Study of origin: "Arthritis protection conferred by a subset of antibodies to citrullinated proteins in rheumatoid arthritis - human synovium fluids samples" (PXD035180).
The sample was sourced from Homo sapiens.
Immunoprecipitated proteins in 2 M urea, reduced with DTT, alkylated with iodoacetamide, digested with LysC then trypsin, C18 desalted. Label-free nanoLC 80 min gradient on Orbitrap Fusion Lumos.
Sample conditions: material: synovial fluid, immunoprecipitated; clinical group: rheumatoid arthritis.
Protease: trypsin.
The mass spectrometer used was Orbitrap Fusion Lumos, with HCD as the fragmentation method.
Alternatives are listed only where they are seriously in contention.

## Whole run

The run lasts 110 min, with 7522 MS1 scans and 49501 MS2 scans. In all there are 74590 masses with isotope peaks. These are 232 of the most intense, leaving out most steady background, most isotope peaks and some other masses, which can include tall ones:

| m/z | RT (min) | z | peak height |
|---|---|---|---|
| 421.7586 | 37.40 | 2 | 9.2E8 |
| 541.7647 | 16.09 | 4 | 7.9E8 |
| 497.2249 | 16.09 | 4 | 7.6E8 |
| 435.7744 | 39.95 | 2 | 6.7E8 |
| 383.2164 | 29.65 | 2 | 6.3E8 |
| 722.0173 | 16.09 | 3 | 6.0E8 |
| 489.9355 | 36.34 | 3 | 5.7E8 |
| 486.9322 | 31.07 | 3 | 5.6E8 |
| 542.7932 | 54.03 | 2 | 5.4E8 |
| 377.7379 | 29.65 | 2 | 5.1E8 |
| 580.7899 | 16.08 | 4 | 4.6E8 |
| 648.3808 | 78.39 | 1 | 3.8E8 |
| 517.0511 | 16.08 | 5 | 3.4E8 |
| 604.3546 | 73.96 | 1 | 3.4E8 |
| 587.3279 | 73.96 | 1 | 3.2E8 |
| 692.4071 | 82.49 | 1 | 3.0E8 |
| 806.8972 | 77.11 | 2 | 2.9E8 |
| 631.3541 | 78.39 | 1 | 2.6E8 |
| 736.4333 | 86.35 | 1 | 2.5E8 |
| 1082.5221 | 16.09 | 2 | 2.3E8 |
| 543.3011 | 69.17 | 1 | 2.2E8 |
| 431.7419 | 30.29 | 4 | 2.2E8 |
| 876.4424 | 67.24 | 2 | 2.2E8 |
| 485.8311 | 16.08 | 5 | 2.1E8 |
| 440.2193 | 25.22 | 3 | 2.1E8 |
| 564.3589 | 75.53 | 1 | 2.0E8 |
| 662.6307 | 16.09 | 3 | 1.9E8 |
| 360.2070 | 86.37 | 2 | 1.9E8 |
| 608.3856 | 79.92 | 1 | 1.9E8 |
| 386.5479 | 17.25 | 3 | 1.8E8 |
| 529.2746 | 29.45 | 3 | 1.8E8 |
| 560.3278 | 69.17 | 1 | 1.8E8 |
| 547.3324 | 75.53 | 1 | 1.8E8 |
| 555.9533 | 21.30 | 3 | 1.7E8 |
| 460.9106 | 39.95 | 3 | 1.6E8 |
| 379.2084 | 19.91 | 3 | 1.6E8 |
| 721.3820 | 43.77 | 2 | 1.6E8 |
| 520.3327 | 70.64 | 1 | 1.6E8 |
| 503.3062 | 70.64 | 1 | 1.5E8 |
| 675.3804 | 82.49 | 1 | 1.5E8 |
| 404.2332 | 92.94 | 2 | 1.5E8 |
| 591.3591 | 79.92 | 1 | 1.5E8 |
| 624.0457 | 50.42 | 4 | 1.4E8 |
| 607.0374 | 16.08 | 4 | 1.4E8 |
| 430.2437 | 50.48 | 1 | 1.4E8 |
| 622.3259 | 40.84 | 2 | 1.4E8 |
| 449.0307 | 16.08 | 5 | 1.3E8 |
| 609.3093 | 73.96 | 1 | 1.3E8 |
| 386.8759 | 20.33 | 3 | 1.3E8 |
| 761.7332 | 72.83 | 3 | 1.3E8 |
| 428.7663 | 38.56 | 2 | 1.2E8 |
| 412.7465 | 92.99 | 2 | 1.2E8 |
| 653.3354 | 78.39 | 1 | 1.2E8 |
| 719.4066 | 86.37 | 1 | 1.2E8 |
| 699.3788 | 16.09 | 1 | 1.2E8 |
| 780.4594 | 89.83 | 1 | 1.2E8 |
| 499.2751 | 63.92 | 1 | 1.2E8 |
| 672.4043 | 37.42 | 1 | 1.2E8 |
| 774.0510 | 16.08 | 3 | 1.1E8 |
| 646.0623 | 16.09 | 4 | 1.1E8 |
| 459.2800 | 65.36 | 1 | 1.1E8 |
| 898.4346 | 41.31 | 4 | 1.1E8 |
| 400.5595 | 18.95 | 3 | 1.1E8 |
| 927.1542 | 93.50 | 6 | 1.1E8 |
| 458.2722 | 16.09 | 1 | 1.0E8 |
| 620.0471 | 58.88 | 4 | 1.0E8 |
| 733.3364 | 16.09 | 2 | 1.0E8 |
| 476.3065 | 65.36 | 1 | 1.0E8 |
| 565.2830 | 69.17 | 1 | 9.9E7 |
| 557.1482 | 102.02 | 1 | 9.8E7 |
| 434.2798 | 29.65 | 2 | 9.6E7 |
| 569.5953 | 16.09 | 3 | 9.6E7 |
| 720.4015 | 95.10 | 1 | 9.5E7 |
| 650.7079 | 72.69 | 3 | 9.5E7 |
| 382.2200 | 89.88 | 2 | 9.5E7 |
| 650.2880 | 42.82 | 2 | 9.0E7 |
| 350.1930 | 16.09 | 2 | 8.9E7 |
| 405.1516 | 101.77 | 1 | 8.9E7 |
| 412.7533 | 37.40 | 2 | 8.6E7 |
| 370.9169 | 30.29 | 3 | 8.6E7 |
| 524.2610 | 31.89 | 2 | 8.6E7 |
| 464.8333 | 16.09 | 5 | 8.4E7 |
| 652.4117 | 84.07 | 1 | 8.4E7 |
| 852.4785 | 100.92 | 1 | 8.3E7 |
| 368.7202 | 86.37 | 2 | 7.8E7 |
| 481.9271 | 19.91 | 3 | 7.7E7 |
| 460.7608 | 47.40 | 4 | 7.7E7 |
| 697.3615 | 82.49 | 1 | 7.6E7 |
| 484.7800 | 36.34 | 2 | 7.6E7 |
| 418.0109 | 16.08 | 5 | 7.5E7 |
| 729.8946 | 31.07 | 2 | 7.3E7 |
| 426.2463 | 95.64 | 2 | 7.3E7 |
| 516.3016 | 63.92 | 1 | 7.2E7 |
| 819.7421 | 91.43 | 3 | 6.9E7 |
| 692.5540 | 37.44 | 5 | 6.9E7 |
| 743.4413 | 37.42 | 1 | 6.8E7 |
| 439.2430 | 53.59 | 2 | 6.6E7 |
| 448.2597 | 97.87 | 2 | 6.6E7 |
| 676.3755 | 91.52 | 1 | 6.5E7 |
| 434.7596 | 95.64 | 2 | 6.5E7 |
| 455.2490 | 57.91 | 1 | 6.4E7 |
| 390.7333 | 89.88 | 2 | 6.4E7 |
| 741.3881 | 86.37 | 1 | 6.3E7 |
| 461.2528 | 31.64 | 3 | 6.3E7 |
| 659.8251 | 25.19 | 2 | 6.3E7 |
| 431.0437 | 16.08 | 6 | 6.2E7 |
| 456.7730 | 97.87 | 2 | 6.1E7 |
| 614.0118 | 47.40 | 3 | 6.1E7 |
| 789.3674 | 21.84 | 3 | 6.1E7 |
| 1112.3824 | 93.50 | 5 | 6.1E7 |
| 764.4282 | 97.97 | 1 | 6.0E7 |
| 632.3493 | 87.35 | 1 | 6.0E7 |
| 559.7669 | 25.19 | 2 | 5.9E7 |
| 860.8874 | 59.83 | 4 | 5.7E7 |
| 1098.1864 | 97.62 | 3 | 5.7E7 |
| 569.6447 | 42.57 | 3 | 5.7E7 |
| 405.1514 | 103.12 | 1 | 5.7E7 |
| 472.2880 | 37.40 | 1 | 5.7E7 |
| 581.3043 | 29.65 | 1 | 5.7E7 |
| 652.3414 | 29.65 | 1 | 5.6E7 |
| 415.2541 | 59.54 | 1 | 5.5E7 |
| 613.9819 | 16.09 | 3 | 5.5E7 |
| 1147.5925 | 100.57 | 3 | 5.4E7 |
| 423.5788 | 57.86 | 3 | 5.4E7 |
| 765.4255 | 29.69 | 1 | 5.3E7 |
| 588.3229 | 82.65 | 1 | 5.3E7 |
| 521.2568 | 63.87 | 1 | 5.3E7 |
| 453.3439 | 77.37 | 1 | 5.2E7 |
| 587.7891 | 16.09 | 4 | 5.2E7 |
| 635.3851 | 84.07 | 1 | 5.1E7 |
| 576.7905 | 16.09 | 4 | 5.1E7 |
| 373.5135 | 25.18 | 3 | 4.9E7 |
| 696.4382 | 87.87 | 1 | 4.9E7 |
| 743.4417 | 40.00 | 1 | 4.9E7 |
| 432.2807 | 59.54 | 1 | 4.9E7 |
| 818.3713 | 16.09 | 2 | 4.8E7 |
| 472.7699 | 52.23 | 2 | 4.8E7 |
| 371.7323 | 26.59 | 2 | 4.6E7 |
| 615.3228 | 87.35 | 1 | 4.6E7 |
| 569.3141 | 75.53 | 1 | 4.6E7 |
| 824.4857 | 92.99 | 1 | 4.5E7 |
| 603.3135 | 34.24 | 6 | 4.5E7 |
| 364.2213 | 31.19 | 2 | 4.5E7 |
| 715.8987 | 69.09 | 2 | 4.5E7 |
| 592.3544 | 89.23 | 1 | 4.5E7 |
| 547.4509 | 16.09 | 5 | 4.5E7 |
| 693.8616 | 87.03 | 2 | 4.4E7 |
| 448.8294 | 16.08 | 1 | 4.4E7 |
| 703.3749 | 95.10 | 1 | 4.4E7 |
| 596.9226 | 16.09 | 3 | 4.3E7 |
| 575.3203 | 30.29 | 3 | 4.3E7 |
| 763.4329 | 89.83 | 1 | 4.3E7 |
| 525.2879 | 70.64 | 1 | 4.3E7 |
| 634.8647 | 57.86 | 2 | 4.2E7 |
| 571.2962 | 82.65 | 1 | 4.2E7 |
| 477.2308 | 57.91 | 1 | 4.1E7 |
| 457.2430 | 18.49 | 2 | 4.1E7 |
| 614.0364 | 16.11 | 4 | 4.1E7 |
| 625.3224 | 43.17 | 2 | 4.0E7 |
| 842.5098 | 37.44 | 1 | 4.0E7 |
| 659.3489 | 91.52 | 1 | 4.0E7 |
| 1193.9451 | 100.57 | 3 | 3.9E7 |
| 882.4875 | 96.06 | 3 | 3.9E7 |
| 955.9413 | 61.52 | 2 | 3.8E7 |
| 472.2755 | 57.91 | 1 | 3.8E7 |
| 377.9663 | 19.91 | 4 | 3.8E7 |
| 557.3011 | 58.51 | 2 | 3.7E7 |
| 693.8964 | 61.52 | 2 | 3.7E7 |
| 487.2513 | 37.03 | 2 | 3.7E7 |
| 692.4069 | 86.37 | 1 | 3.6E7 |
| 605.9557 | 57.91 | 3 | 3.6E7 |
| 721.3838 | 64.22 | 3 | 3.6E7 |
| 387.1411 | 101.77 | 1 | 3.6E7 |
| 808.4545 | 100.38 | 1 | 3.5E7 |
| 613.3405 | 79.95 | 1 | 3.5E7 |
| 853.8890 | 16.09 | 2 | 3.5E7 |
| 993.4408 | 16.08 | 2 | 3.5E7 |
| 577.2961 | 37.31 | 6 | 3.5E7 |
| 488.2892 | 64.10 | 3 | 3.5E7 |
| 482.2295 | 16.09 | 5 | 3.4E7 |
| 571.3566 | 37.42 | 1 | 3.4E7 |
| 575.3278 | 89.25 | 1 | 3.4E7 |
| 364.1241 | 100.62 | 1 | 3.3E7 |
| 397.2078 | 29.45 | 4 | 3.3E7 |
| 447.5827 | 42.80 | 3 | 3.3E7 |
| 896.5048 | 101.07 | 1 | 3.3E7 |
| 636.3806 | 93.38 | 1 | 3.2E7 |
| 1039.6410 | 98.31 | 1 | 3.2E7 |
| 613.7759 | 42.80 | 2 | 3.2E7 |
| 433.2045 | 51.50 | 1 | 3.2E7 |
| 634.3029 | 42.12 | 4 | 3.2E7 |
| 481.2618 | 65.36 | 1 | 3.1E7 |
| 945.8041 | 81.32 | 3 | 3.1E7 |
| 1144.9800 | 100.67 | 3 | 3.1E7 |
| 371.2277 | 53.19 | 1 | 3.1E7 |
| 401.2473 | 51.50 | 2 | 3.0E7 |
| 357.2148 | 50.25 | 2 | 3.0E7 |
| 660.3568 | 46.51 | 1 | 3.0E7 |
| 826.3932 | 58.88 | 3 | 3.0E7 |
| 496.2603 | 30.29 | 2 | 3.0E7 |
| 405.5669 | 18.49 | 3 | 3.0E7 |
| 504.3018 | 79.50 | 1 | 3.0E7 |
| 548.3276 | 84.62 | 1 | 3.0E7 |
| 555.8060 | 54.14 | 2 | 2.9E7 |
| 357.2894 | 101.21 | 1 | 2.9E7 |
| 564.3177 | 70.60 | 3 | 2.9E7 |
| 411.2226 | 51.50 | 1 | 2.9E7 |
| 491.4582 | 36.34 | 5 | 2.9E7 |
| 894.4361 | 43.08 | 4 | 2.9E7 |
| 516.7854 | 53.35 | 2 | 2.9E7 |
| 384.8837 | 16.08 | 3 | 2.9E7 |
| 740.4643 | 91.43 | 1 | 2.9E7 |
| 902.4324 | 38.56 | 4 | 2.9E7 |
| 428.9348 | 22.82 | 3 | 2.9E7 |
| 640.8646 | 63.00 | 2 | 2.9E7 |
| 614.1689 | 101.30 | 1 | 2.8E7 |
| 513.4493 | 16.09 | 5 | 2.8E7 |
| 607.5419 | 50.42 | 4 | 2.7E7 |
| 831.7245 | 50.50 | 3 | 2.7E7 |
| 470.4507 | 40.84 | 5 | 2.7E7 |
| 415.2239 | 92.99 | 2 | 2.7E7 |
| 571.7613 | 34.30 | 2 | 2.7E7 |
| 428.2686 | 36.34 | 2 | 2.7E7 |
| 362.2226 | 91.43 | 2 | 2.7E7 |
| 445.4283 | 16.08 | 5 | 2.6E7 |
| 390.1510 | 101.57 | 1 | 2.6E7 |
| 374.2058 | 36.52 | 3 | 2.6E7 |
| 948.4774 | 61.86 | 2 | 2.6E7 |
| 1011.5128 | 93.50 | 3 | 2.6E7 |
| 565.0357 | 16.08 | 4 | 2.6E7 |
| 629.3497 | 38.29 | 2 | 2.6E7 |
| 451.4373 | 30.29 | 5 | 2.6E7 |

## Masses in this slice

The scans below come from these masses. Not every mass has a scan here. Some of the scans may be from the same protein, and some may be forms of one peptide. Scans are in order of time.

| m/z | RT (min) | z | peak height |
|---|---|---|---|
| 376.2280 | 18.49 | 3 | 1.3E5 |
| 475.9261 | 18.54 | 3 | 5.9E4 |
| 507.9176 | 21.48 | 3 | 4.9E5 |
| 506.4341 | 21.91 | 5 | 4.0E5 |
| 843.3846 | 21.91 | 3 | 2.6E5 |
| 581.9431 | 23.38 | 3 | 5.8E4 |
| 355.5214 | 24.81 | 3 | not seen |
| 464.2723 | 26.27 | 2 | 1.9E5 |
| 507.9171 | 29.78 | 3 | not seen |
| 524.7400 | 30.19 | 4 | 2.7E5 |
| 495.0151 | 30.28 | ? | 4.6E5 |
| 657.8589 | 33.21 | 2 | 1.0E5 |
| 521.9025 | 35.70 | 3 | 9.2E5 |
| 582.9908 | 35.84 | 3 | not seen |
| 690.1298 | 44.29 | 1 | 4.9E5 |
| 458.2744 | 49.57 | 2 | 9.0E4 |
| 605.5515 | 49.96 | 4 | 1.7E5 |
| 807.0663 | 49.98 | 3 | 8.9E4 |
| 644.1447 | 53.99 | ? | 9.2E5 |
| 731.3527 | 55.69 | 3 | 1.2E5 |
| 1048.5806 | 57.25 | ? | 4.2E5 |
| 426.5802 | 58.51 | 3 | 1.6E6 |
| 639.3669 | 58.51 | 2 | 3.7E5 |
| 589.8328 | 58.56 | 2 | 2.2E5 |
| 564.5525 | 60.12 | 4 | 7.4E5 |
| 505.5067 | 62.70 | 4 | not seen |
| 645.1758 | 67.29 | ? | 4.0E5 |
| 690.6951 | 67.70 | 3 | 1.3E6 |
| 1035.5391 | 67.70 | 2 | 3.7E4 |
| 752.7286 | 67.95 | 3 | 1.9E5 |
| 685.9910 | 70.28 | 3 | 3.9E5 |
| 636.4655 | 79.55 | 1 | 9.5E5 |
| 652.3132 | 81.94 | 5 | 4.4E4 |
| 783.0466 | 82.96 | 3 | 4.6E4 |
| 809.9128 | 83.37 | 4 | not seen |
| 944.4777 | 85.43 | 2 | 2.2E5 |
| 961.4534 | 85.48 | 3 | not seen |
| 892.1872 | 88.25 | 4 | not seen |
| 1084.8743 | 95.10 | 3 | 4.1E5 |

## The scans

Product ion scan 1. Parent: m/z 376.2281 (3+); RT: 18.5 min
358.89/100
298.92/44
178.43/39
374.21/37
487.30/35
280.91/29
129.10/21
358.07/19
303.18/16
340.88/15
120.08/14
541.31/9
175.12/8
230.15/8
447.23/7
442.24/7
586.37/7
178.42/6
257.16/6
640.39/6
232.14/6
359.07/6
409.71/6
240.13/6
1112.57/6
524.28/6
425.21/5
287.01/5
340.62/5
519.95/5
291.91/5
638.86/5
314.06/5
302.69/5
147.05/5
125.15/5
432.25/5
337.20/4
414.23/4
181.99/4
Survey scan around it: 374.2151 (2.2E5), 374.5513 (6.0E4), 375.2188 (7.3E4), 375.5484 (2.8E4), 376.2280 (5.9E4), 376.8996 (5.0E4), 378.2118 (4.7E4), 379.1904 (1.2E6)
Possible peptides:
1. AKNQVVIAAGR (99%)
Source protein: Phosphatidylinositol-glycan-specific phospholipase D (GPLD1, P80108)
Peak annotations: 175.12 [y1], 232.14 [y2], 303.18 [y3], 374.21 [y4], 425.21 [b4-17], 442.24 [b4], 487.30 [y5], 524.28 [b5-17], 541.31 [b5], 586.37 [y6]

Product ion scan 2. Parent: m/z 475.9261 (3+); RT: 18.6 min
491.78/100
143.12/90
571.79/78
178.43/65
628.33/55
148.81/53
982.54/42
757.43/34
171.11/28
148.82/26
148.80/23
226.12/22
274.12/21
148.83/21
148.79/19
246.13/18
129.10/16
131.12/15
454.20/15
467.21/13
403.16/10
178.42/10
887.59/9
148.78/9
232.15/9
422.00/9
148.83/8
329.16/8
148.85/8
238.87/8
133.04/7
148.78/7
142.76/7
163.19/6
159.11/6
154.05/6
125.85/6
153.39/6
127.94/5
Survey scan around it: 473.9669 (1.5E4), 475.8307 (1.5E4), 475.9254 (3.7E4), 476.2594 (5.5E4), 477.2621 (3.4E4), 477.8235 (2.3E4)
Possible peptides:
1. AVLC[Carbamidomethyl]PQPTRQQK (90%)
Source protein: Ras-related C3 botulinum toxin substrate 2 (RAC2, P15153)
Peak annotations: 129.10 [y1-18], 133.04 [imm. C(cam)], 143.12 [a2], 171.11 [b2], 226.12 [int(PQ)], 246.13 [int(LC[Carbamidomethyl]-28)], 274.12 [int(LC[Carbamidomethyl])], 491.78 [y8(2+)], 571.79 [y9(2+)], 628.33 [y10(2+)], 757.43 [y6], 982.54 [y8]

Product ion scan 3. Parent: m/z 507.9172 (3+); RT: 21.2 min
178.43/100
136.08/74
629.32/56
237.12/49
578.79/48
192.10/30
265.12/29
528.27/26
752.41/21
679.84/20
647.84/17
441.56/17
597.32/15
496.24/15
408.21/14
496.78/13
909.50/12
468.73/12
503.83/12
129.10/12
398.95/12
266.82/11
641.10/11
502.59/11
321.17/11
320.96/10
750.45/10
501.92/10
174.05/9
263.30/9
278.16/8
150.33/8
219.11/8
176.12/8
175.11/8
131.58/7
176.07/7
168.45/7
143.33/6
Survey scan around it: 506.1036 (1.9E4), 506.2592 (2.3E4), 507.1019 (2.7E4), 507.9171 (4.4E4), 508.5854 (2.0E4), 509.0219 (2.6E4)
Possible peptides:
1. YTTTM[Oxidation]GVNTYKAR (90%)
Source protein: Complement C1r subcomponent (C1R, P00736)
Peak annotations: 136.08 [imm. Y], 237.12 [a2], 265.12 [b2], 528.27 [y9(2+)], 578.79 [y10(2+)], 597.32 [y11-64(2+)], 629.32 [y11(2+)], 647.84 [y12-64(2+)], 679.84 [y12(2+)], 752.41 [y6]

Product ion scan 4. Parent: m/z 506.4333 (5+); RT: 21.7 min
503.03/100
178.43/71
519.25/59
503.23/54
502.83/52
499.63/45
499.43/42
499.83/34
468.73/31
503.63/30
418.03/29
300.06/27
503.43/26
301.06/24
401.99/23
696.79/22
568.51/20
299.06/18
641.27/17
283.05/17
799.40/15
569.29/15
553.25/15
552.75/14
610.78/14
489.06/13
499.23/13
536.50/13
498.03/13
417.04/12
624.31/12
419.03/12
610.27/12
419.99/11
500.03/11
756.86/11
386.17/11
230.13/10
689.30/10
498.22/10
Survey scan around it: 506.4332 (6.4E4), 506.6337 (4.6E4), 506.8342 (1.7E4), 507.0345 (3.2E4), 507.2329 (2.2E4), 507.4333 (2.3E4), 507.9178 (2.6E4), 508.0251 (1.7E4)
Possible peptides:
1. AWERHSSYSC[Carbamidomethyl]QVTHEGHTVEK (90%)
Peak annotations: 230.13 [a2], 468.73 [y8(2+)], 502.83 [prec-18(5+)], 503.03 [prec-17(5+)], 503.23 [prec-17(5+)+i], 503.43 [prec-17(5+)+2i], 503.63 [prec-17(5+)+3i], 519.25 [y9(2+)], 552.75 [b9(2+)], 553.25 [b9(2+)+i], 624.31 [y11-17(2+)], 696.79 [b11(2+)], 799.40 [y7]

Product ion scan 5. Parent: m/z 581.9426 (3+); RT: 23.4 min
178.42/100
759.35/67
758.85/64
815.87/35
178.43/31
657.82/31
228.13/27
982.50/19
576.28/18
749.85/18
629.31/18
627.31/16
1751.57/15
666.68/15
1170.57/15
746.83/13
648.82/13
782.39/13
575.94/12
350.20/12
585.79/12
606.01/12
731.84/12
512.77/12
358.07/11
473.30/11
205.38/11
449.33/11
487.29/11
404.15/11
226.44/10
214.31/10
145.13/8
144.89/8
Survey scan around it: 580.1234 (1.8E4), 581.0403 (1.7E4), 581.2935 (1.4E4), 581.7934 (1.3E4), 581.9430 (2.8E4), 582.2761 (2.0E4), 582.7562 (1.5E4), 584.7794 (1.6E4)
Possible peptides:
1. INSDGSSTSYADSVKGR (90%)
Source protein: Immunoglobulin heavy variable 3-74 (IGHV3-74, A0A0B4J1X5)
Peak annotations: 228.13 [b2], 575.94 [prec-18(3+)], 576.28 [prec-18(3+)+i], 585.79 [y11(2+)], 629.31 [y12(2+)], 657.82 [y13(2+)], 749.85 [y15-18(2+)], 758.85 [y15(2+)], 759.35 [y15(2+)+i], 815.87 [y16(2+)], 982.50 [y9], 1170.57 [y11]

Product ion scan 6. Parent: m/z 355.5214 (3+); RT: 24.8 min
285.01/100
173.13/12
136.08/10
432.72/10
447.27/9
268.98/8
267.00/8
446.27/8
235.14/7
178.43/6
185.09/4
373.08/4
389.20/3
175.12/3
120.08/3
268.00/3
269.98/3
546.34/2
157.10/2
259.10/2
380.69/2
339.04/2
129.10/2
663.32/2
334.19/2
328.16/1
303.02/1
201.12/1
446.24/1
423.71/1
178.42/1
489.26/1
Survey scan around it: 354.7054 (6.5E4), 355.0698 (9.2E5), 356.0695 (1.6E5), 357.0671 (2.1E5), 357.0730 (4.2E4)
Possible peptides:
1. SLSPSFRDR (99%)
Source protein: CD5 antigen-like (CD5L, O43866)
Peak annotations: 120.08 [imm. F], 173.13 [a2], 175.12 [y1], 201.12 [b2], 380.69 [y6-17(2+)], 389.20 [y6(2+)], 423.71 [y7-18(2+)], 432.72 [y7(2+)], 489.26 [y8(2+)], 663.32 [y5-17]

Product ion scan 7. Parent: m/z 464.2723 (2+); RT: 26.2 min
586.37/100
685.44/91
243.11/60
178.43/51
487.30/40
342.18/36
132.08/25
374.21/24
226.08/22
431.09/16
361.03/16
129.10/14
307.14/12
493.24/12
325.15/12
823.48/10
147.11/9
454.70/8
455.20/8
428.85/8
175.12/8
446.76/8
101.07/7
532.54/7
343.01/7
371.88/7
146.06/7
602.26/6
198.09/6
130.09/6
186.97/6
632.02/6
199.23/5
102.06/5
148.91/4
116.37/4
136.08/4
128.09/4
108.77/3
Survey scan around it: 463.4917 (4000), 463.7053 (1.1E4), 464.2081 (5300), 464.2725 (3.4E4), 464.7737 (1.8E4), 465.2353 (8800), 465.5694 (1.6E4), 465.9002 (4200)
Relative to scan 1, this peptide measures about 199.13 Da lighter. The peaks in common include that scan's y1, y4, y5 and y6. Shifted by that mass: that scan's b4 to 243.11 (b2 here), b5 to 342.18 (b3 here).
Possible peptides:
1. NQVVIAAGR (99%)
Source protein: Phosphatidylinositol-glycan-specific phospholipase D (GPLD1, P80108)
Peak annotations: 101.07 [imm. Q], 175.12 [y1], 226.08 [b2-17], 243.11 [b2], 325.15 [b3-17], 342.18 [b3], 374.21 [y4], 487.30 [y5], 586.37 [y6], 685.44 [y7]

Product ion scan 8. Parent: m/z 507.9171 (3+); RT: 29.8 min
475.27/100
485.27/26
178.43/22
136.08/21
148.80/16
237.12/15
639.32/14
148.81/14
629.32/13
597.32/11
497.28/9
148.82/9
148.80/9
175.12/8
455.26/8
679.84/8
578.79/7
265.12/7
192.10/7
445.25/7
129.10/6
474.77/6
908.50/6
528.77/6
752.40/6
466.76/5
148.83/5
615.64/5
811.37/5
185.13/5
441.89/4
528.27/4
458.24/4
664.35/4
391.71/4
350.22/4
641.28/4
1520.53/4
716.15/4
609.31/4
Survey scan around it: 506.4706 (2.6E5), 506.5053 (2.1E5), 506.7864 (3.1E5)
Same precursor as scan 3, but 9 min later. Recurring here: that scan's b2, y6, y9(2+), y10(2+), y11(2+) and y12(2+).
Possible peptides:
1. YTTTM[Oxidation]GVNTYKAR (99%)
Source protein: Complement C1r subcomponent (C1R, P00736)
Peak annotations: 136.08 [imm. Y], 175.12 [y1], 237.12 [a2], 265.12 [b2], 528.27 [y9(2+)], 528.77 [y9(2+)+i], 578.79 [y10(2+)], 597.32 [y11-64(2+)], 629.32 [y11(2+)], 679.84 [y12(2+)], 752.40 [y6], 908.50 [y8]

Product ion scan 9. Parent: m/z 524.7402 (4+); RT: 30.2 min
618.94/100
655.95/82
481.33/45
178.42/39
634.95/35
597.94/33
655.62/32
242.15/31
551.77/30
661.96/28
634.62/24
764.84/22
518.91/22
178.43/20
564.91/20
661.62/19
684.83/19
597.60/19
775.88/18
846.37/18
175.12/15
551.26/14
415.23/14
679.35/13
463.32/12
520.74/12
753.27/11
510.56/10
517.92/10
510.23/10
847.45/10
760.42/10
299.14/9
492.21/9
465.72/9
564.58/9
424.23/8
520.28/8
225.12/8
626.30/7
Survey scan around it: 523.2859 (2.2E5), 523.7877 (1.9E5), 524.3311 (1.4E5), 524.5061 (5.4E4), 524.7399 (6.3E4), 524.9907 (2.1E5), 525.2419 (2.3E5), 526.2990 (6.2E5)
Possible peptides:
1. IQYYC[Carbamidomethyl]HEPYYKM[Oxidation]QTR (99%)
Source protein: Complement C1r subcomponent (C1R, P00736)
Peak annotations: 175.12 [y1], 225.12 [b2-17], 242.15 [b2], 510.23 [y11(3+)], 510.56 [y11(3+)+i], 551.26 [y4], 551.77 [y8(2+)], 564.58 [y12(3+)], 564.91 [b12(3+)], 618.94 [y13(3+)], 661.62 [y14(3+)], 661.96 [y14(3+)+i], 679.35 [y5], 684.83 [y10(2+)], 764.84 [y11(2+)], 846.37 [y12(2+)]

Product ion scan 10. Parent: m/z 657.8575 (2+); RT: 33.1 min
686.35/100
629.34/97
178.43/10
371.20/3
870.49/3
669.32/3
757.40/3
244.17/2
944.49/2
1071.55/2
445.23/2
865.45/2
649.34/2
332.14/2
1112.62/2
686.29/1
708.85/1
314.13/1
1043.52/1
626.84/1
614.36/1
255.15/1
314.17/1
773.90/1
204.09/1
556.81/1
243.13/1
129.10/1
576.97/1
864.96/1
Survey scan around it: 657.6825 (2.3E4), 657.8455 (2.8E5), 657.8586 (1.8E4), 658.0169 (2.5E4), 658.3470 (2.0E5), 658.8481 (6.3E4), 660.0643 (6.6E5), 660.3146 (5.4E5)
Possible peptides:
1. TTEIIKC[Carbamidomethyl]PQPK (90%)
Source protein: Complement C1r subcomponent (C1R, P00736)
Peak annotations: 129.10 [y1-18], 244.17 [y2], 314.13 [b3-18], 332.14 [b3], 445.23 [b4], 556.81 [y9(2+)], 649.34 [prec-17(2+)], 757.40 [y6], 870.49 [y7], 1071.55 [b9], 1112.62 [y9]

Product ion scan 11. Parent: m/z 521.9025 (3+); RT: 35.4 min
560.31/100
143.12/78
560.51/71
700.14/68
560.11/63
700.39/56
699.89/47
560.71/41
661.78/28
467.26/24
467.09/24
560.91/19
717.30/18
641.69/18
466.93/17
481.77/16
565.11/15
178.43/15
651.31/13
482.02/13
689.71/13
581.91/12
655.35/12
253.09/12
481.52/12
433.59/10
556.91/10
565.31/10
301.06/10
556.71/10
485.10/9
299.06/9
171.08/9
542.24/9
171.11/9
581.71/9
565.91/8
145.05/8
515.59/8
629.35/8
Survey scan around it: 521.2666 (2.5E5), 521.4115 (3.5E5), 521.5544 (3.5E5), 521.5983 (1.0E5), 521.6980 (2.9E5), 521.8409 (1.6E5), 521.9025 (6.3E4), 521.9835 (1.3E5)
Possible peptides:
1. IQYYC[Carbamidomethyl]HEPYYK (60%)
Source protein: Complement C1r subcomponent (C1R, P00736), if the peptide is right
Peak annotations: 661.78 [y9(2+)], 717.30 [y10-17(2+)]

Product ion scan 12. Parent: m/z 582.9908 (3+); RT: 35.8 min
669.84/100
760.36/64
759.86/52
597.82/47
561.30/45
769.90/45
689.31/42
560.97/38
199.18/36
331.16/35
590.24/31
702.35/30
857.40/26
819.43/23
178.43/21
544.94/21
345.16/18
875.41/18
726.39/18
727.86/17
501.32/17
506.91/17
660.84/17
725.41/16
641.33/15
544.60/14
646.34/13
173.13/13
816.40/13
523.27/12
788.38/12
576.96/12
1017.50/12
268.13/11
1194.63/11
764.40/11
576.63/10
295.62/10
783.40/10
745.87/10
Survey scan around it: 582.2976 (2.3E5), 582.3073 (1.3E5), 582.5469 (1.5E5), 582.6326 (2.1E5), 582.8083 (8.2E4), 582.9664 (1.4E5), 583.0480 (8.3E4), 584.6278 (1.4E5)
Possible peptides:
1. LRYTTEIIKC[Carbamidomethyl]PQPK (60%)
Source protein: Complement C1r subcomponent (C1R, P00736), if the peptide is right
Peak annotations: 764.40 [b6]

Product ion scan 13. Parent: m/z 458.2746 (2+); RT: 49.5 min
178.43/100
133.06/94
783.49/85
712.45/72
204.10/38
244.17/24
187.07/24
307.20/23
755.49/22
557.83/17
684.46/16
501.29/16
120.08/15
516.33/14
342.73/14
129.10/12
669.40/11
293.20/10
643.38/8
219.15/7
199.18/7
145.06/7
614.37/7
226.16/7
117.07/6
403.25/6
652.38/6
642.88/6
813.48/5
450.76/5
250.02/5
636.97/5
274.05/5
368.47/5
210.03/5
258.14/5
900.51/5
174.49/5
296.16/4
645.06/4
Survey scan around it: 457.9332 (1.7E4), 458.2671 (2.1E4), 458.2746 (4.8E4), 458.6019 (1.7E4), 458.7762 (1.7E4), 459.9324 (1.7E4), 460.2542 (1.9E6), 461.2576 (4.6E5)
Possible peptides:
1. FVRLPVAN (99%)
Source protein: Complement C1r subcomponent (C1R, P00736)
Peak annotations: 120.08 [imm. F], 133.06 [y1], 187.07 [y2-17], 204.10 [y2], 219.15 [a2], 307.20 [b5(2+)], 403.25 [b3], 516.33 [b4], 652.38 [y6-17], 669.40 [y6], 684.46 [a6], 712.45 [b6], 755.49 [a7], 783.49 [b7]

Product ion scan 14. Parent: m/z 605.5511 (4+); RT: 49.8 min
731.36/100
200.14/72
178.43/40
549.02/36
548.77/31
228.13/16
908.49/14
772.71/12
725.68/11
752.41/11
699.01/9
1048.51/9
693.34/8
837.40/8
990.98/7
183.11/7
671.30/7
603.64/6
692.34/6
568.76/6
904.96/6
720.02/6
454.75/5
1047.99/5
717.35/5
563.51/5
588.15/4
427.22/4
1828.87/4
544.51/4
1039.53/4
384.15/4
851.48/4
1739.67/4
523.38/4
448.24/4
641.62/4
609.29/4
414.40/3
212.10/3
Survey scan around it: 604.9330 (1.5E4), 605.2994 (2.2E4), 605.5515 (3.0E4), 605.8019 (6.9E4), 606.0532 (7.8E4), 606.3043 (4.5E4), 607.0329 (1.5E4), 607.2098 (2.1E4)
Possible peptides:
1. NLPNGDFRYTTTMGVNTYKAR (90%)
Source protein: Complement C1r subcomponent (C1R, P00736)
Peak annotations: 200.14 [a2], 212.10 [int(PN)], 228.13 [b2], 384.15 [int(PNGD)], 448.24 [y12(3+)], 454.75 [y8(2+)], 548.77 [y19(4+)], 549.02 [y19(4+)+i], 603.64 [y15(3+)], 699.01 [y18(3+)], 731.36 [y19(3+)], 752.41 [y6], 851.48 [y7], 904.96 [y15(2+)], 908.49 [y8], 990.98 [y17(2+)], 1039.53 [y9], 1047.99 [y18(2+)]

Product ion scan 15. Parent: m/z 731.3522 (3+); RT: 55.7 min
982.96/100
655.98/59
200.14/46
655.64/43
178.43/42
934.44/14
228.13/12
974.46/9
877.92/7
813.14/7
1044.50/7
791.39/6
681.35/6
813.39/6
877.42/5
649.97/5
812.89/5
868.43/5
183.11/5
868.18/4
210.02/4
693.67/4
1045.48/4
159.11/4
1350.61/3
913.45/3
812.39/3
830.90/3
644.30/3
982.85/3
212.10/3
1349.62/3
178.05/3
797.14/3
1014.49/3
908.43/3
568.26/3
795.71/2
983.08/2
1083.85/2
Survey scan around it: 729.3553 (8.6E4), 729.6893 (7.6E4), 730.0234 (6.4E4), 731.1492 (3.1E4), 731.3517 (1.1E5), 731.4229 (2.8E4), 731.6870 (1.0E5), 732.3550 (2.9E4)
Relative to scan 14, this peptide measures about 227.14 Da lighter. Recurring here: scan 14's b2. Shifted by that mass, divided by the ion's charge: scan 14's y8 to 681.35 (y6 here), y9 to 812.39 (y7 here), y15(2+) to 791.39 (y13(2+) here), y17(2+) to 877.42 (y15(2+) here), y18(2+) to 934.44 (y16(2+) here).
Possible peptides:
1. NLPNGDFRYTTTMGVNTYK (90%)
Source protein: Complement C1r subcomponent (C1R, P00736)
Peak annotations: 200.14 [a2], 212.10 [int(PN)], 228.13 [b2], 655.64 [y17(3+)], 655.98 [y17(3+)+i], 681.35 [y6], 791.39 [y13(2+)], 812.39 [y7], 877.42 [y15(2+)], 877.92 [y15(2+)+i], 913.45 [y8], 934.44 [y16(2+)], 974.46 [y17-17(2+)], 982.96 [y17(2+)], 1014.49 [y9]

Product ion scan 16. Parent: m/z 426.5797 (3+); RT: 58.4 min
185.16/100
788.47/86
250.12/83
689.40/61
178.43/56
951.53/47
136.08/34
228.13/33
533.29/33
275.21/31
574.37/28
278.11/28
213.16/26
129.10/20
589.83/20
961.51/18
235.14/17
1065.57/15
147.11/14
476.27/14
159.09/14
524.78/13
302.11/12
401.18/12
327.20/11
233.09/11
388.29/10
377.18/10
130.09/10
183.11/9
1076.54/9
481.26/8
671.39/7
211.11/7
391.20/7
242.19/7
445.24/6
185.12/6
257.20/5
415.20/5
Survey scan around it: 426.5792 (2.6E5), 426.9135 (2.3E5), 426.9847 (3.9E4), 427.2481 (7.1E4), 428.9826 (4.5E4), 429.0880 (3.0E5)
Possible peptides:
1. VLNYVDWIKK (99%)
Source protein: Complement C1r subcomponent (C1R, P00736)
Peak annotations: 129.10 [y1-18], 130.09 [y1-17], 136.08 [imm. Y], 147.11 [y1], 159.09 [imm. W], 185.16 [a2], 213.16 [b2], 228.13 [int(LN)], 242.19 [int(IK)], 250.12 [int(NY-28)], 257.20 [y2-18], 275.21 [y2], 278.11 [int(NY)], 302.11 [int(DW)], 327.20 [b3], 377.18 [int(NYV)], 388.29 [y3], 391.20 [int(LNY)], 401.18 [int(VDW)], 415.20 [int(DWI)], 476.27 [y7(2+)], 524.78 [y8-17(2+)], 533.29 [y8(2+)], 574.37 [y4], 589.83 [y9(2+)], 671.39 [y5-18], 689.40 [y5], 788.47 [y6], 951.53 [y7], 1065.57 [y8]

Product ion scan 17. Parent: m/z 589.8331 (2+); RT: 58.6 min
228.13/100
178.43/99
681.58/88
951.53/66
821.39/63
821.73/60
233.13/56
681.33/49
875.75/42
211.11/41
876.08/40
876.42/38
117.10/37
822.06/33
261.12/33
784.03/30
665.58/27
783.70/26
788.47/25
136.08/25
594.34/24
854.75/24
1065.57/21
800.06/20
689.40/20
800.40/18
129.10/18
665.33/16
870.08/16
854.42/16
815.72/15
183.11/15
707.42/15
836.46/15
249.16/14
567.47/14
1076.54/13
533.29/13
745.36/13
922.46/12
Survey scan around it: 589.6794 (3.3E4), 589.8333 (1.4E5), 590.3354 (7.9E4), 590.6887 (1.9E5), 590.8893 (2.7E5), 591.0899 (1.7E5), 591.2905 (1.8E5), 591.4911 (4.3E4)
Against scan 16, the neutral mass is about 99.07 Da lighter. The peaks in common include that scan's y5, y6, y7, y8 and y8(2+). Shifted by that mass: scan 16's b3 to 228.13 (b2 here).
Possible peptides:
1. LNYVDWIKK (99%)
Source protein: Complement C1r subcomponent (C1R, P00736)
Peak annotations: 129.10 [y1-18], 136.08 [imm. Y], 211.11 [b2-17], 228.13 [b2], 533.29 [y8(2+)], 689.40 [y5], 788.47 [y6], 951.53 [y7], 1065.57 [y8]

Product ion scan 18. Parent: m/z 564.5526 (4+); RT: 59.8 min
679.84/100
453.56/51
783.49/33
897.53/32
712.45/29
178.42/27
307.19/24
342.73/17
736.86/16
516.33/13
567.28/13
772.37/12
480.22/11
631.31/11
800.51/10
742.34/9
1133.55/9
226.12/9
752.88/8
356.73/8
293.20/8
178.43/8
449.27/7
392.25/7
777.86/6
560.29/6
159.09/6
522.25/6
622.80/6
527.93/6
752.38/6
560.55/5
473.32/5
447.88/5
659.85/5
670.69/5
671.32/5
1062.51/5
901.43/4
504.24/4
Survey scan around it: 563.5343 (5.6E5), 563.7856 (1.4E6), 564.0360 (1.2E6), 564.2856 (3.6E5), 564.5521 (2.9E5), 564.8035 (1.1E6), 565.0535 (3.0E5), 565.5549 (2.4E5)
Compared with scan 13, the neutral mass is about 1339.65 Da heavier. The peaks in common include scan 13's b4, b5(2+), b6 and b7.
Possible peptides:
1. FVRLPVANPQAC[Carbamidomethyl]ENWLRGK (99%)
Source protein: Complement C1r subcomponent (C1R, P00736)
Peak annotations: 159.09 [imm. W], 226.12 [int(PQ)], 307.19 [b5(2+)], 356.73 [b6(2+)], 392.25 [b7(2+)], 449.27 [b8(2+)], 453.56 [y11(3+)], 473.32 [y4], 516.33 [b4], 560.29 [prec-17(4+)], 560.55 [prec-17(4+)+i], 567.28 [y9(2+)], 622.80 [y10-17(2+)], 631.31 [y10(2+)], 671.32 [y11-17(2+)], 679.84 [y11(2+)], 712.45 [b6], 736.86 [y12(2+)], 772.37 [y13(2+)], 783.49 [b7], 897.53 [b8], 1062.51 [y8], 1133.55 [y9]

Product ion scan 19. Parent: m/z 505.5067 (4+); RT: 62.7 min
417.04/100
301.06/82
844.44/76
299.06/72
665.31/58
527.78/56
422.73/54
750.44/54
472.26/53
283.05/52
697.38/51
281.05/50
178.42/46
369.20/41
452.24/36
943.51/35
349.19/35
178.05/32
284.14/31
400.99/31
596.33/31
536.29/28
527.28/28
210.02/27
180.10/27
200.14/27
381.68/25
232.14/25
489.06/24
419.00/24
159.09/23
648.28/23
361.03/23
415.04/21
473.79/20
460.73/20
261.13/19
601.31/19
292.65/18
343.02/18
Possible peptides:
1. AKM[Oxidation]GNFPWQVFTNIHGR (99%)
Source protein: Complement C1r subcomponent (C1R, P00736)
Peak annotations: 159.09 [imm. W], 200.14 [b2], 232.14 [y2], 284.14 [int(PW)], 349.19 [y6(2+)], 369.20 [y3], 381.68 [b7(2+)], 422.73 [y7(2+)], 452.24 [y11(3+)], 472.26 [y8(2+)], 527.28 [y9-18(2+)], 527.78 [y9-17(2+)], 536.29 [y9(2+)], 596.33 [y5], 601.31 [b6-64], 648.28 [b6-17], 665.31 [b6], 697.38 [y6], 844.44 [y7], 943.51 [y8]

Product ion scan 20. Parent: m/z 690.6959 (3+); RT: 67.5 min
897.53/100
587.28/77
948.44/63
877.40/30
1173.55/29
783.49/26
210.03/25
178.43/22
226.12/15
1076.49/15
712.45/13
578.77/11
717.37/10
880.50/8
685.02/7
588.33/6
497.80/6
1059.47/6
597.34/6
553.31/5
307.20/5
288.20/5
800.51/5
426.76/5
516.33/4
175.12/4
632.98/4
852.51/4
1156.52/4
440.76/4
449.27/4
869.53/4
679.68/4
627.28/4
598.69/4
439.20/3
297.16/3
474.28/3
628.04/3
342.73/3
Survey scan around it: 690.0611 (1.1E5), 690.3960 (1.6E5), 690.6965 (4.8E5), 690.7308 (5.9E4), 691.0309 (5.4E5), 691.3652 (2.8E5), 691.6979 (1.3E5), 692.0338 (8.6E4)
Against scan 18, the neutral mass is about 185.12 Da lighter. Recurring here: scan 18's b4, b5(2+), b6, b7, b8 and b8(2+). Moved by the same mass, divided by the ion's charge: that scan's y4 to 288.20 (y2 here), y8 to 877.40 (y6 here), y9 to 948.44 (y7 here), y11(2+) to 587.28 (y9(2+) here).
Possible peptides:
1. FVRLPVANPQAC[Carbamidomethyl]ENWLR (99%)
Source protein: Complement C1r subcomponent (C1R, P00736)
Peak annotations: 175.12 [y1], 226.12 [int(PQ)], 288.20 [y2], 297.16 [int(PQA)], 307.20 [b5(2+)], 439.20 [y6(2+)], 440.76 [b8-17(2+)], 449.27 [b8(2+)], 474.28 [y3], 497.80 [b9(2+)], 516.33 [b4], 553.31 [b10-17(2+)], 578.77 [y9-17(2+)], 587.28 [y9(2+)], 588.33 [y4], 597.34 [b11(2+)], 685.02 [prec-17(3+)], 712.45 [b6], 717.37 [y5], 783.49 [b7], 869.53 [a8], 877.40 [y6], 880.50 [b8-17], 897.53 [b8], 948.44 [y7], 1059.47 [y8-17], 1076.49 [y8], 1156.52 [y9-17], 1173.55 [y9]

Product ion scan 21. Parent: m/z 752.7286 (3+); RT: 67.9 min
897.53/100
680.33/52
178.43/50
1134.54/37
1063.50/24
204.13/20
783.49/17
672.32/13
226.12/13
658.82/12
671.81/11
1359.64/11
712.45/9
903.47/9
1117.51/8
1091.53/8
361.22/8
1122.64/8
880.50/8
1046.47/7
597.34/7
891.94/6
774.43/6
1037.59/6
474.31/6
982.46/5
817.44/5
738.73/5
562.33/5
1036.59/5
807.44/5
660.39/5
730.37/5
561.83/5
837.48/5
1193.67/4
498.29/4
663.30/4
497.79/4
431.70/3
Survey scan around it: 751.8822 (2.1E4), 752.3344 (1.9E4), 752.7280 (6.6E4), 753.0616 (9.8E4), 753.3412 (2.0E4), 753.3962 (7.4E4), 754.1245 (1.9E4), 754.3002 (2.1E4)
Relative to scan 18, this peptide measures about 0.98 Da heavier. Shared peaks include that scan's b6, b7 and b8. Shifted by that mass, divided by the ion's charge: scan 18's y4 to 474.31, y8 to 1063.50, y9 to 1134.54, y11(2+) to 680.33.
Possible peptides:
1. FVRLPVANPQAC[Carbamidomethyl]ENWLR[Deamidated]GK (90%)
Source protein: Complement C1r subcomponent (C1R, P00736)
Peak annotations: 204.13 [y2], 226.12 [int(PQ)], 361.22 [y3], 474.31 [y4], 497.79 [b9(2+)], 498.29 [b9(2+)+i], 561.83 [b10(2+)], 562.33 [b10(2+)+i], 597.34 [b11(2+)], 660.39 [y5], 671.81 [y11-17(2+)], 672.32 [y11-17(2+)+i], 680.33 [y11(2+)], 712.45 [b6], 774.43 [y6], 783.49 [b7], 880.50 [b8-17], 891.94 [b15(2+)], 897.53 [b8], 903.47 [y7], 1046.47 [y8-17], 1063.50 [y8], 1117.51 [y9-17], 1122.64 [b10], 1134.54 [y9], 1193.67 [b11], 1359.64 [y11]

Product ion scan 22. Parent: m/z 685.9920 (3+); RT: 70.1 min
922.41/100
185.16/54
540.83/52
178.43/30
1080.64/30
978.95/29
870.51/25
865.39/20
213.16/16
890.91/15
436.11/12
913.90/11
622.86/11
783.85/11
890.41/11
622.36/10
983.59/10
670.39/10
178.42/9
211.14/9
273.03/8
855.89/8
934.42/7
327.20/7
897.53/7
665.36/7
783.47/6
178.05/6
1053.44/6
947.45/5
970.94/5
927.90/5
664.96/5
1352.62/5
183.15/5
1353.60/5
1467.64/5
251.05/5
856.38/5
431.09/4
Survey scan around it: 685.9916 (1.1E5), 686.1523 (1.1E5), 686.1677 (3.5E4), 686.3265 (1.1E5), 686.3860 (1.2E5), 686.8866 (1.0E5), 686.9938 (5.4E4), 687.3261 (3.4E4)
Against scan 16, the neutral mass is about 778.24 Da heavier. The peaks in common include scan 16's b2 and b3. Moved by the same mass, divided by the ion's charge: that scan's y2 to 1053.44 (y8 here), y4 to 1352.62 (y10 here), y5 to 1467.64 (y11 here), y7(2+) to 865.39 (y13(2+) here), y8(2+) to 922.41 (y14(2+) here).
Possible peptides:
1. VLNYVDWIKKEM[Oxidation]EEED (90%)
Source protein: Complement C1r subcomponent (C1R, P00736)
Peak annotations: 185.16 [a2], 213.16 [b2], 327.20 [b3], 783.85 [y12(2+)], 856.38 [y13-18(2+)], 865.39 [y13(2+)], 890.41 [y14-64(2+)], 890.91 [y14-64(2+)+i], 913.90 [y14-17(2+)], 922.41 [y14(2+)], 978.95 [y15(2+)], 1053.44 [y8], 1352.62 [y10], 1467.64 [y11]
Probable co-eluting peptide: GAYPLSIEPIGVR (2+, m/z 686.39): 670.39 [y6], 783.47 [y7], 870.51 [y8], 983.59 [y9], 1080.64 [y10]

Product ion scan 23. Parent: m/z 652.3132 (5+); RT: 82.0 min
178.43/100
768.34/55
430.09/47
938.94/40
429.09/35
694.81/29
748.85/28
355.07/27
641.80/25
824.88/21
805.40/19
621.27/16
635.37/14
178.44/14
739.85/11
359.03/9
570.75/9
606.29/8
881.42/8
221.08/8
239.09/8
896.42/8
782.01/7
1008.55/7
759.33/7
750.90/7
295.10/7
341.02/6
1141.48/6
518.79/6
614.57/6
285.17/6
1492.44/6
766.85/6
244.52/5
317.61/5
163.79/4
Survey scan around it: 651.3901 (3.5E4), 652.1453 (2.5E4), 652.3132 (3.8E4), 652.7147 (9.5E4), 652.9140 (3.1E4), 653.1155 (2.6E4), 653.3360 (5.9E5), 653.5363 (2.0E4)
Possible peptides:
1. QRPPDLDTSSNAVDLLFFTDESGDSRGW[Trp->Kynurenin]K (35%)
Source protein: Complement C1r subcomponent (C1R, P00736), if the peptide is right
Peak annotations: 285.17 [b2], 570.75 [y10(2+)], 606.29 [b11(2+)], 621.27 [y11(2+)], 641.80 [b12(2+)], 694.81 [y12(2+)], 739.85 [b14-18(2+)], 748.85 [b14(2+)], 759.33 [y13-18(2+)], 768.34 [y13(2+)], 805.40 [b15(2+)], 824.88 [y14(2+)], 881.42 [y15(2+)], 896.42 [y8], 938.94 [y16(2+)]

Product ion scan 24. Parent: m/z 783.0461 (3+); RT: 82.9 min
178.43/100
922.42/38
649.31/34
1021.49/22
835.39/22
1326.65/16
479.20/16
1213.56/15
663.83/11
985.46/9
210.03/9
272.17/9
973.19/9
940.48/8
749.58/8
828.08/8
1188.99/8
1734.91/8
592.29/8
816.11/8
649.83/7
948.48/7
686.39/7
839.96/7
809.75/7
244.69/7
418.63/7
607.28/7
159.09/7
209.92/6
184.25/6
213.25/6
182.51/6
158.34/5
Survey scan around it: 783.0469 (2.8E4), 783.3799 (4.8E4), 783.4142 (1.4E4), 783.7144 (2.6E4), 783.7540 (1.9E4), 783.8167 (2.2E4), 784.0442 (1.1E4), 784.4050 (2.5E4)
Possible peptides:
1. DPNTDRWVATGIVSWGIGC[Carbamidomethyl]SR (90%)
Source protein: Complement C1r subcomponent (C1R, P00736)
Peak annotations: 159.09 [imm. W], 479.20 [y4], 592.29 [y5], 607.28 [b11(2+)], 649.31 [y6], 663.83 [b12(2+)], 835.39 [y7], 922.42 [y8], 1021.49 [y9], 1213.56 [b11], 1326.65 [b12]

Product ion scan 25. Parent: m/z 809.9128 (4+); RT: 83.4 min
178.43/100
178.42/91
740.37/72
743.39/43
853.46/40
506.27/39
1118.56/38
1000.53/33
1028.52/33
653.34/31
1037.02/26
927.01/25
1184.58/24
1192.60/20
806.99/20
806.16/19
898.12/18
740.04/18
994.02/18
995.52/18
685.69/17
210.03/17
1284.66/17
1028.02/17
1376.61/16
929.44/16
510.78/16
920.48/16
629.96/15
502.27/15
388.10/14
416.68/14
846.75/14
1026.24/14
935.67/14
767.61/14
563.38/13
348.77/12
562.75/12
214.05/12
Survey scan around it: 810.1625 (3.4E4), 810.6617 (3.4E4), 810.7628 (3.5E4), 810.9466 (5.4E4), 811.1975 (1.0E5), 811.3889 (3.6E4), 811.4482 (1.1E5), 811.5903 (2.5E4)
Possible peptides:
1. TM[Oxidation]FIGGSQLSQKHVSSPLASYFLSFPYAR isolated at M+1 (55%)
Source protein: Phosphatidylinositol-glycan-specific phospholipase D (GPLD1, P80108), if the peptide is right
Peak annotations: 502.27 [b5-64], 506.27 [y4], 653.34 [y5], 740.37 [y6], 853.46 [y7], 1000.53 [y8], 1028.02 [b20-18(2+)], 1028.52 [b20-17(2+)], 1037.02 [b20(2+)], 1118.56 [b21(2+)]

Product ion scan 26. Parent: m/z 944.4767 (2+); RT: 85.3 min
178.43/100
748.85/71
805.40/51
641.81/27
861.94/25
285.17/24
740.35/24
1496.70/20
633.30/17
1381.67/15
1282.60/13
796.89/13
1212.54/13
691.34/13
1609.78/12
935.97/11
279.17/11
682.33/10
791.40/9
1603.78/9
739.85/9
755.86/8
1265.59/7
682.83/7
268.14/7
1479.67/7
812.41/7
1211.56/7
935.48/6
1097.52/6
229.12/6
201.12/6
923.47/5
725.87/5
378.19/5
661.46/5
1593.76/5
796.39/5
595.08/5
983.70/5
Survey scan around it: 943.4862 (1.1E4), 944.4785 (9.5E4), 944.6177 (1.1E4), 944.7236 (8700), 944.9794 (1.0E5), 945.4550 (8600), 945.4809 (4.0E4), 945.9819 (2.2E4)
Possible peptides:
1. QRPPDLDTSSNAVDLLF (99%)
Source protein: Complement C1r subcomponent (C1R, P00736)
Peak annotations: 201.12 [int(DL-28)], 229.12 [int(DL)], 268.14 [b2-17], 279.17 [y2], 285.17 [b2], 633.30 [b12-17(2+)], 641.81 [b12(2+)], 682.33 [b13-18(2+)], 682.83 [b13-17(2+)], 691.34 [b13(2+)], 739.85 [b14-18(2+)], 740.35 [b14-17(2+)], 748.85 [b14(2+)], 796.39 [b15-18(2+)], 796.89 [b15-17(2+)], 805.40 [b15(2+)], 861.94 [b16(2+)], 935.48 [prec-18(2+)], 935.97 [prec-17(2+)], 1097.52 [b10], 1211.56 [b11], 1265.59 [b12-17], 1282.60 [b12], 1381.67 [b13], 1479.67 [b14-17], 1496.70 [b14], 1603.78 [y15], 1609.78 [b15]

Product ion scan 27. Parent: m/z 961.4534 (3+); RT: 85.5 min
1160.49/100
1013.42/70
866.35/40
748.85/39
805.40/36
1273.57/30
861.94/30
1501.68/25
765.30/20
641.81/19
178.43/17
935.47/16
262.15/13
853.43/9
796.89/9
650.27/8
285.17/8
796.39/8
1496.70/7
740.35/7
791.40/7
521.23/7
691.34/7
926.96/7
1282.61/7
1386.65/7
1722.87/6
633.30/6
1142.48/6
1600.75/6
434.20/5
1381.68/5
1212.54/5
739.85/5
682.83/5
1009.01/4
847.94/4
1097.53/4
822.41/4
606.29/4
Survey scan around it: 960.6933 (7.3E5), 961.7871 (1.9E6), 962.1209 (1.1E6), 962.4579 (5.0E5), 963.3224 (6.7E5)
Relative to scan 26, this peptide measures about 994.40 Da heavier. Recurring here: that scan's b12, b12(2+), b13, b13(2+), b14, b14(2+), b15(2+) and b16(2+). Shifted by that mass: that scan's y2 to 1273.57 (y11 here).
Possible peptides:
1. QRPPDLDTSSNAVDLLFFTDESGDSR (99%)
Source protein: Complement C1r subcomponent (C1R, P00736)
Peak annotations: 262.15 [y2], 285.17 [b2], 434.20 [y4], 521.23 [y5], 606.29 [b11(2+)], 633.30 [b12-17(2+)], 641.81 [b12(2+)], 650.27 [y6], 682.83 [b13-17(2+)], 691.34 [b13(2+)], 739.85 [b14-18(2+)], 740.35 [b14-17(2+)], 748.85 [b14(2+)], 765.30 [y7], 796.39 [b15-18(2+)], 796.89 [b15-17(2+)], 805.40 [b15(2+)], 822.41 [b7], 853.43 [b16-17(2+)], 861.94 [b16(2+)], 866.35 [y8], 926.96 [b17-17(2+)], 935.47 [b17(2+)], 1009.01 [b18(2+)], 1013.42 [y9], 1097.53 [b10], 1142.48 [y10-18], 1160.49 [y10], 1273.57 [y11], 1282.61 [b12], 1381.68 [b13], 1386.65 [y12], 1496.70 [b14], 1501.68 [y13], 1600.75 [y14], 1722.87 [b16]

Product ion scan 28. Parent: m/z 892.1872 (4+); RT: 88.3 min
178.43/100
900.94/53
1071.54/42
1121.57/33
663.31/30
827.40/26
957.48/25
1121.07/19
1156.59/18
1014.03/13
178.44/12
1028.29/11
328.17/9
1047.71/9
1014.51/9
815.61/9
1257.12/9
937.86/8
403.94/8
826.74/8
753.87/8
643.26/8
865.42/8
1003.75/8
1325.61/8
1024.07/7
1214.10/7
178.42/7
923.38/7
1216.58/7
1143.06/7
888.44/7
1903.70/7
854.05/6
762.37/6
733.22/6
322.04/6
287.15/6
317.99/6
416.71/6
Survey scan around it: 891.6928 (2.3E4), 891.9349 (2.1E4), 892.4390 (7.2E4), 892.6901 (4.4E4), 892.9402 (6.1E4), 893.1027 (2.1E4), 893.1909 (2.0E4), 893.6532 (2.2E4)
Possible peptides:
1. [Carbamyl]-QRPPDLDTSSNAVDLLFFTDESGDSRGWKLR (35%)
Source protein: Complement C1r subcomponent (C1R, P00736), if the peptide is right
Peak annotations: 328.17 [b2], 663.31 [b12(2+)], 753.87 [y13(2+)], 827.40 [y14(2+)], 865.42 [b7], 900.94 [y15(2+)], 957.48 [y16(2+)], 1014.03 [y17(2+)], 1071.54 [y18(2+)], 1121.07 [y19(2+)], 1121.57 [y19(2+)+i], 1156.59 [y20(2+)], 1257.12 [y22(2+)], 1325.61 [b12]

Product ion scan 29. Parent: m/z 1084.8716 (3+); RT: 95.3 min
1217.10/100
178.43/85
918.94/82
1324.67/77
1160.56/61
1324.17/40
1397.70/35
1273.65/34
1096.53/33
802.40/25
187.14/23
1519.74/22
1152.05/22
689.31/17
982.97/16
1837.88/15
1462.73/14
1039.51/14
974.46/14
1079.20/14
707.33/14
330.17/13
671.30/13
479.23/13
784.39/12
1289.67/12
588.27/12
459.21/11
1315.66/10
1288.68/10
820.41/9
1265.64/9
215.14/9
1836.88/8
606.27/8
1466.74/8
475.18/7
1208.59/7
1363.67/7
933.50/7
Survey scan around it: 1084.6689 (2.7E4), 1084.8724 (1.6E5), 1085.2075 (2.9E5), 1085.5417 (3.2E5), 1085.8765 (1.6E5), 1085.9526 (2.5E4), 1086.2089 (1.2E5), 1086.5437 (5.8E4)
Possible peptides:
1. TLDEFTIIQNLQPQYQFRDYFIATC[Carbamidomethyl]K (90%)
Source protein: Complement C1r subcomponent (C1R, P00736)
Peak annotations: 187.14 [a2], 215.14 [b2], 330.17 [b3], 459.21 [b4], 479.23 [y4], 588.27 [b5-18], 606.27 [b5], 689.31 [b6-18], 707.33 [b6], 802.40 [b7-18], 820.41 [b7], 918.94 [y14(2+)], 933.50 [b8], 974.46 [y15-17(2+)], 982.97 [y15(2+)], 1039.51 [y16(2+)], 1079.20 [prec-17(3+)], 1096.53 [y17(2+)], 1152.05 [y18-17(2+)], 1160.56 [y18(2+)], 1208.59 [y19-17(2+)], 1217.10 [y19(2+)], 1273.65 [y20(2+)], 1288.68 [b11], 1315.66 [y21-17(2+)], 1324.17 [y21(2+)], 1324.67 [y21(2+)+i], 1397.70 [y22(2+)], 1519.74 [y24(2+)], 1836.88 [y14], 1837.88 [y14+i]

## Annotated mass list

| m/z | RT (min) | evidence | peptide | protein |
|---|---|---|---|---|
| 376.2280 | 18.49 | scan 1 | AKNQVVIAAGR | GPLD1 |
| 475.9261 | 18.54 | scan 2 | AVLC[Carbamidomethyl]PQPTRQQK | RAC2 |
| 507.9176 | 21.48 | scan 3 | YTTTM[Oxidation]GVNTYKAR | C1R |
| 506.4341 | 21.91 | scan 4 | AWERHSSYSC[Carbamidomethyl]QVTHEGHTVEK | - |
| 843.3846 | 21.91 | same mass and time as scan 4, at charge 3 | AWERHSSYSC[Carbamidomethyl]QVTHEGHTVEK | - |
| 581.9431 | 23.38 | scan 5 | INSDGSSTSYADSVKGR | IGHV3-74 |
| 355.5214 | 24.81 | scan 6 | SLSPSFRDR | CD5L |
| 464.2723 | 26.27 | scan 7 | NQVVIAAGR | GPLD1 |
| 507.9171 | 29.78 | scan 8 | YTTTM[Oxidation]GVNTYKAR | C1R |
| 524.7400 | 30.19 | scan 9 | IQYYC[Carbamidomethyl]HEPYYKM[Oxidation]QTR | C1R |
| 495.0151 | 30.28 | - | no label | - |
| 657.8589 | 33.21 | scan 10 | TTEIIKC[Carbamidomethyl]PQPK | C1R |
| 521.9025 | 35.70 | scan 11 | IQYYC[Carbamidomethyl]HEPYYK (uncertain) | C1R, if the peptide is right |
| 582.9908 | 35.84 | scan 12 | LRYTTEIIKC[Carbamidomethyl]PQPK (uncertain) | C1R, if the peptide is right |
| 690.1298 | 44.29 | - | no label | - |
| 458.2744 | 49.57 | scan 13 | FVRLPVAN | C1R |
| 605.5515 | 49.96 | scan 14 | NLPNGDFRYTTTMGVNTYKAR | C1R |
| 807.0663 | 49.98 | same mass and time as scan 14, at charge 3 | NLPNGDFRYTTTMGVNTYKAR | C1R |
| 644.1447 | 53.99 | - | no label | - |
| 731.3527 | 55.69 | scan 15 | NLPNGDFRYTTTMGVNTYK | C1R |
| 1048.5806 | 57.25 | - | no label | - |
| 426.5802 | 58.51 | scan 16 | VLNYVDWIKK | C1R |
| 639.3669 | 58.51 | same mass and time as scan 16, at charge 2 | VLNYVDWIKK | C1R |
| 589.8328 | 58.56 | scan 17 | LNYVDWIKK | C1R |
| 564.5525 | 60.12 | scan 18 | FVRLPVANPQAC[Carbamidomethyl]ENWLRGK | C1R |
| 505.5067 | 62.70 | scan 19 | AKM[Oxidation]GNFPWQVFTNIHGR | C1R |
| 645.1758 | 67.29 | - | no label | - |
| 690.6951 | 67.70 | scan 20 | FVRLPVANPQAC[Carbamidomethyl]ENWLR | C1R |
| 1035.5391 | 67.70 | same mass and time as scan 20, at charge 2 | FVRLPVANPQAC[Carbamidomethyl]ENWLR | C1R |
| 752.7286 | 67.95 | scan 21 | FVRLPVANPQAC[Carbamidomethyl]ENWLR[Deamidated]GK | C1R |
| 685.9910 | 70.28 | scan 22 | VLNYVDWIKKEM[Oxidation]EEED | C1R |
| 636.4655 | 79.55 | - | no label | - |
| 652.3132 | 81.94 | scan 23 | QRPPDLDTSSNAVDLLFFTDESGDSRGW[Trp->Kynurenin]K (only a guess) | C1R, if the peptide is right |
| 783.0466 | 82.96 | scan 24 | DPNTDRWVATGIVSWGIGC[Carbamidomethyl]SR | C1R |
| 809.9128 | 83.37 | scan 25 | TM[Oxidation]FIGGSQLSQKHVSSPLASYFLSFPYAR isolated at M+1 (uncertain) | GPLD1, if the peptide is right |
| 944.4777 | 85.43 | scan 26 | QRPPDLDTSSNAVDLLF | C1R |
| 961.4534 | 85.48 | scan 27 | QRPPDLDTSSNAVDLLFFTDESGDSR | C1R |
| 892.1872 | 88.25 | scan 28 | [Carbamyl]-QRPPDLDTSSNAVDLLFFTDESGDSRGWKLR (only a guess) | C1R, if the peptide is right |
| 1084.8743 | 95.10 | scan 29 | TLDEFTIIQNLQPQYQFRDYFIATC[Carbamidomethyl]K | C1R |

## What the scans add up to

- Scans 1 and 7: 2 peptides of Phosphatidylinositol-glycan-specific phospholipase D (GPLD1, P80108). These scans cover residues 811-821 of its 840 residues. Scan 25 may belong here too.
- Scans 3, 8, 9, 10, 13, 14, 15, 16, 17, 18, 19, 20, 21, 22, 24, 26, 27 and 29: 16 peptides of Complement C1r subcomponent (C1R, P00736). These scans cover residues 271-296, 303-339, 381-416, 470-486, 609-627, 662-682 and 690-705 of its 705 residues. Scans 11, 12, 23 and 28 may belong here too.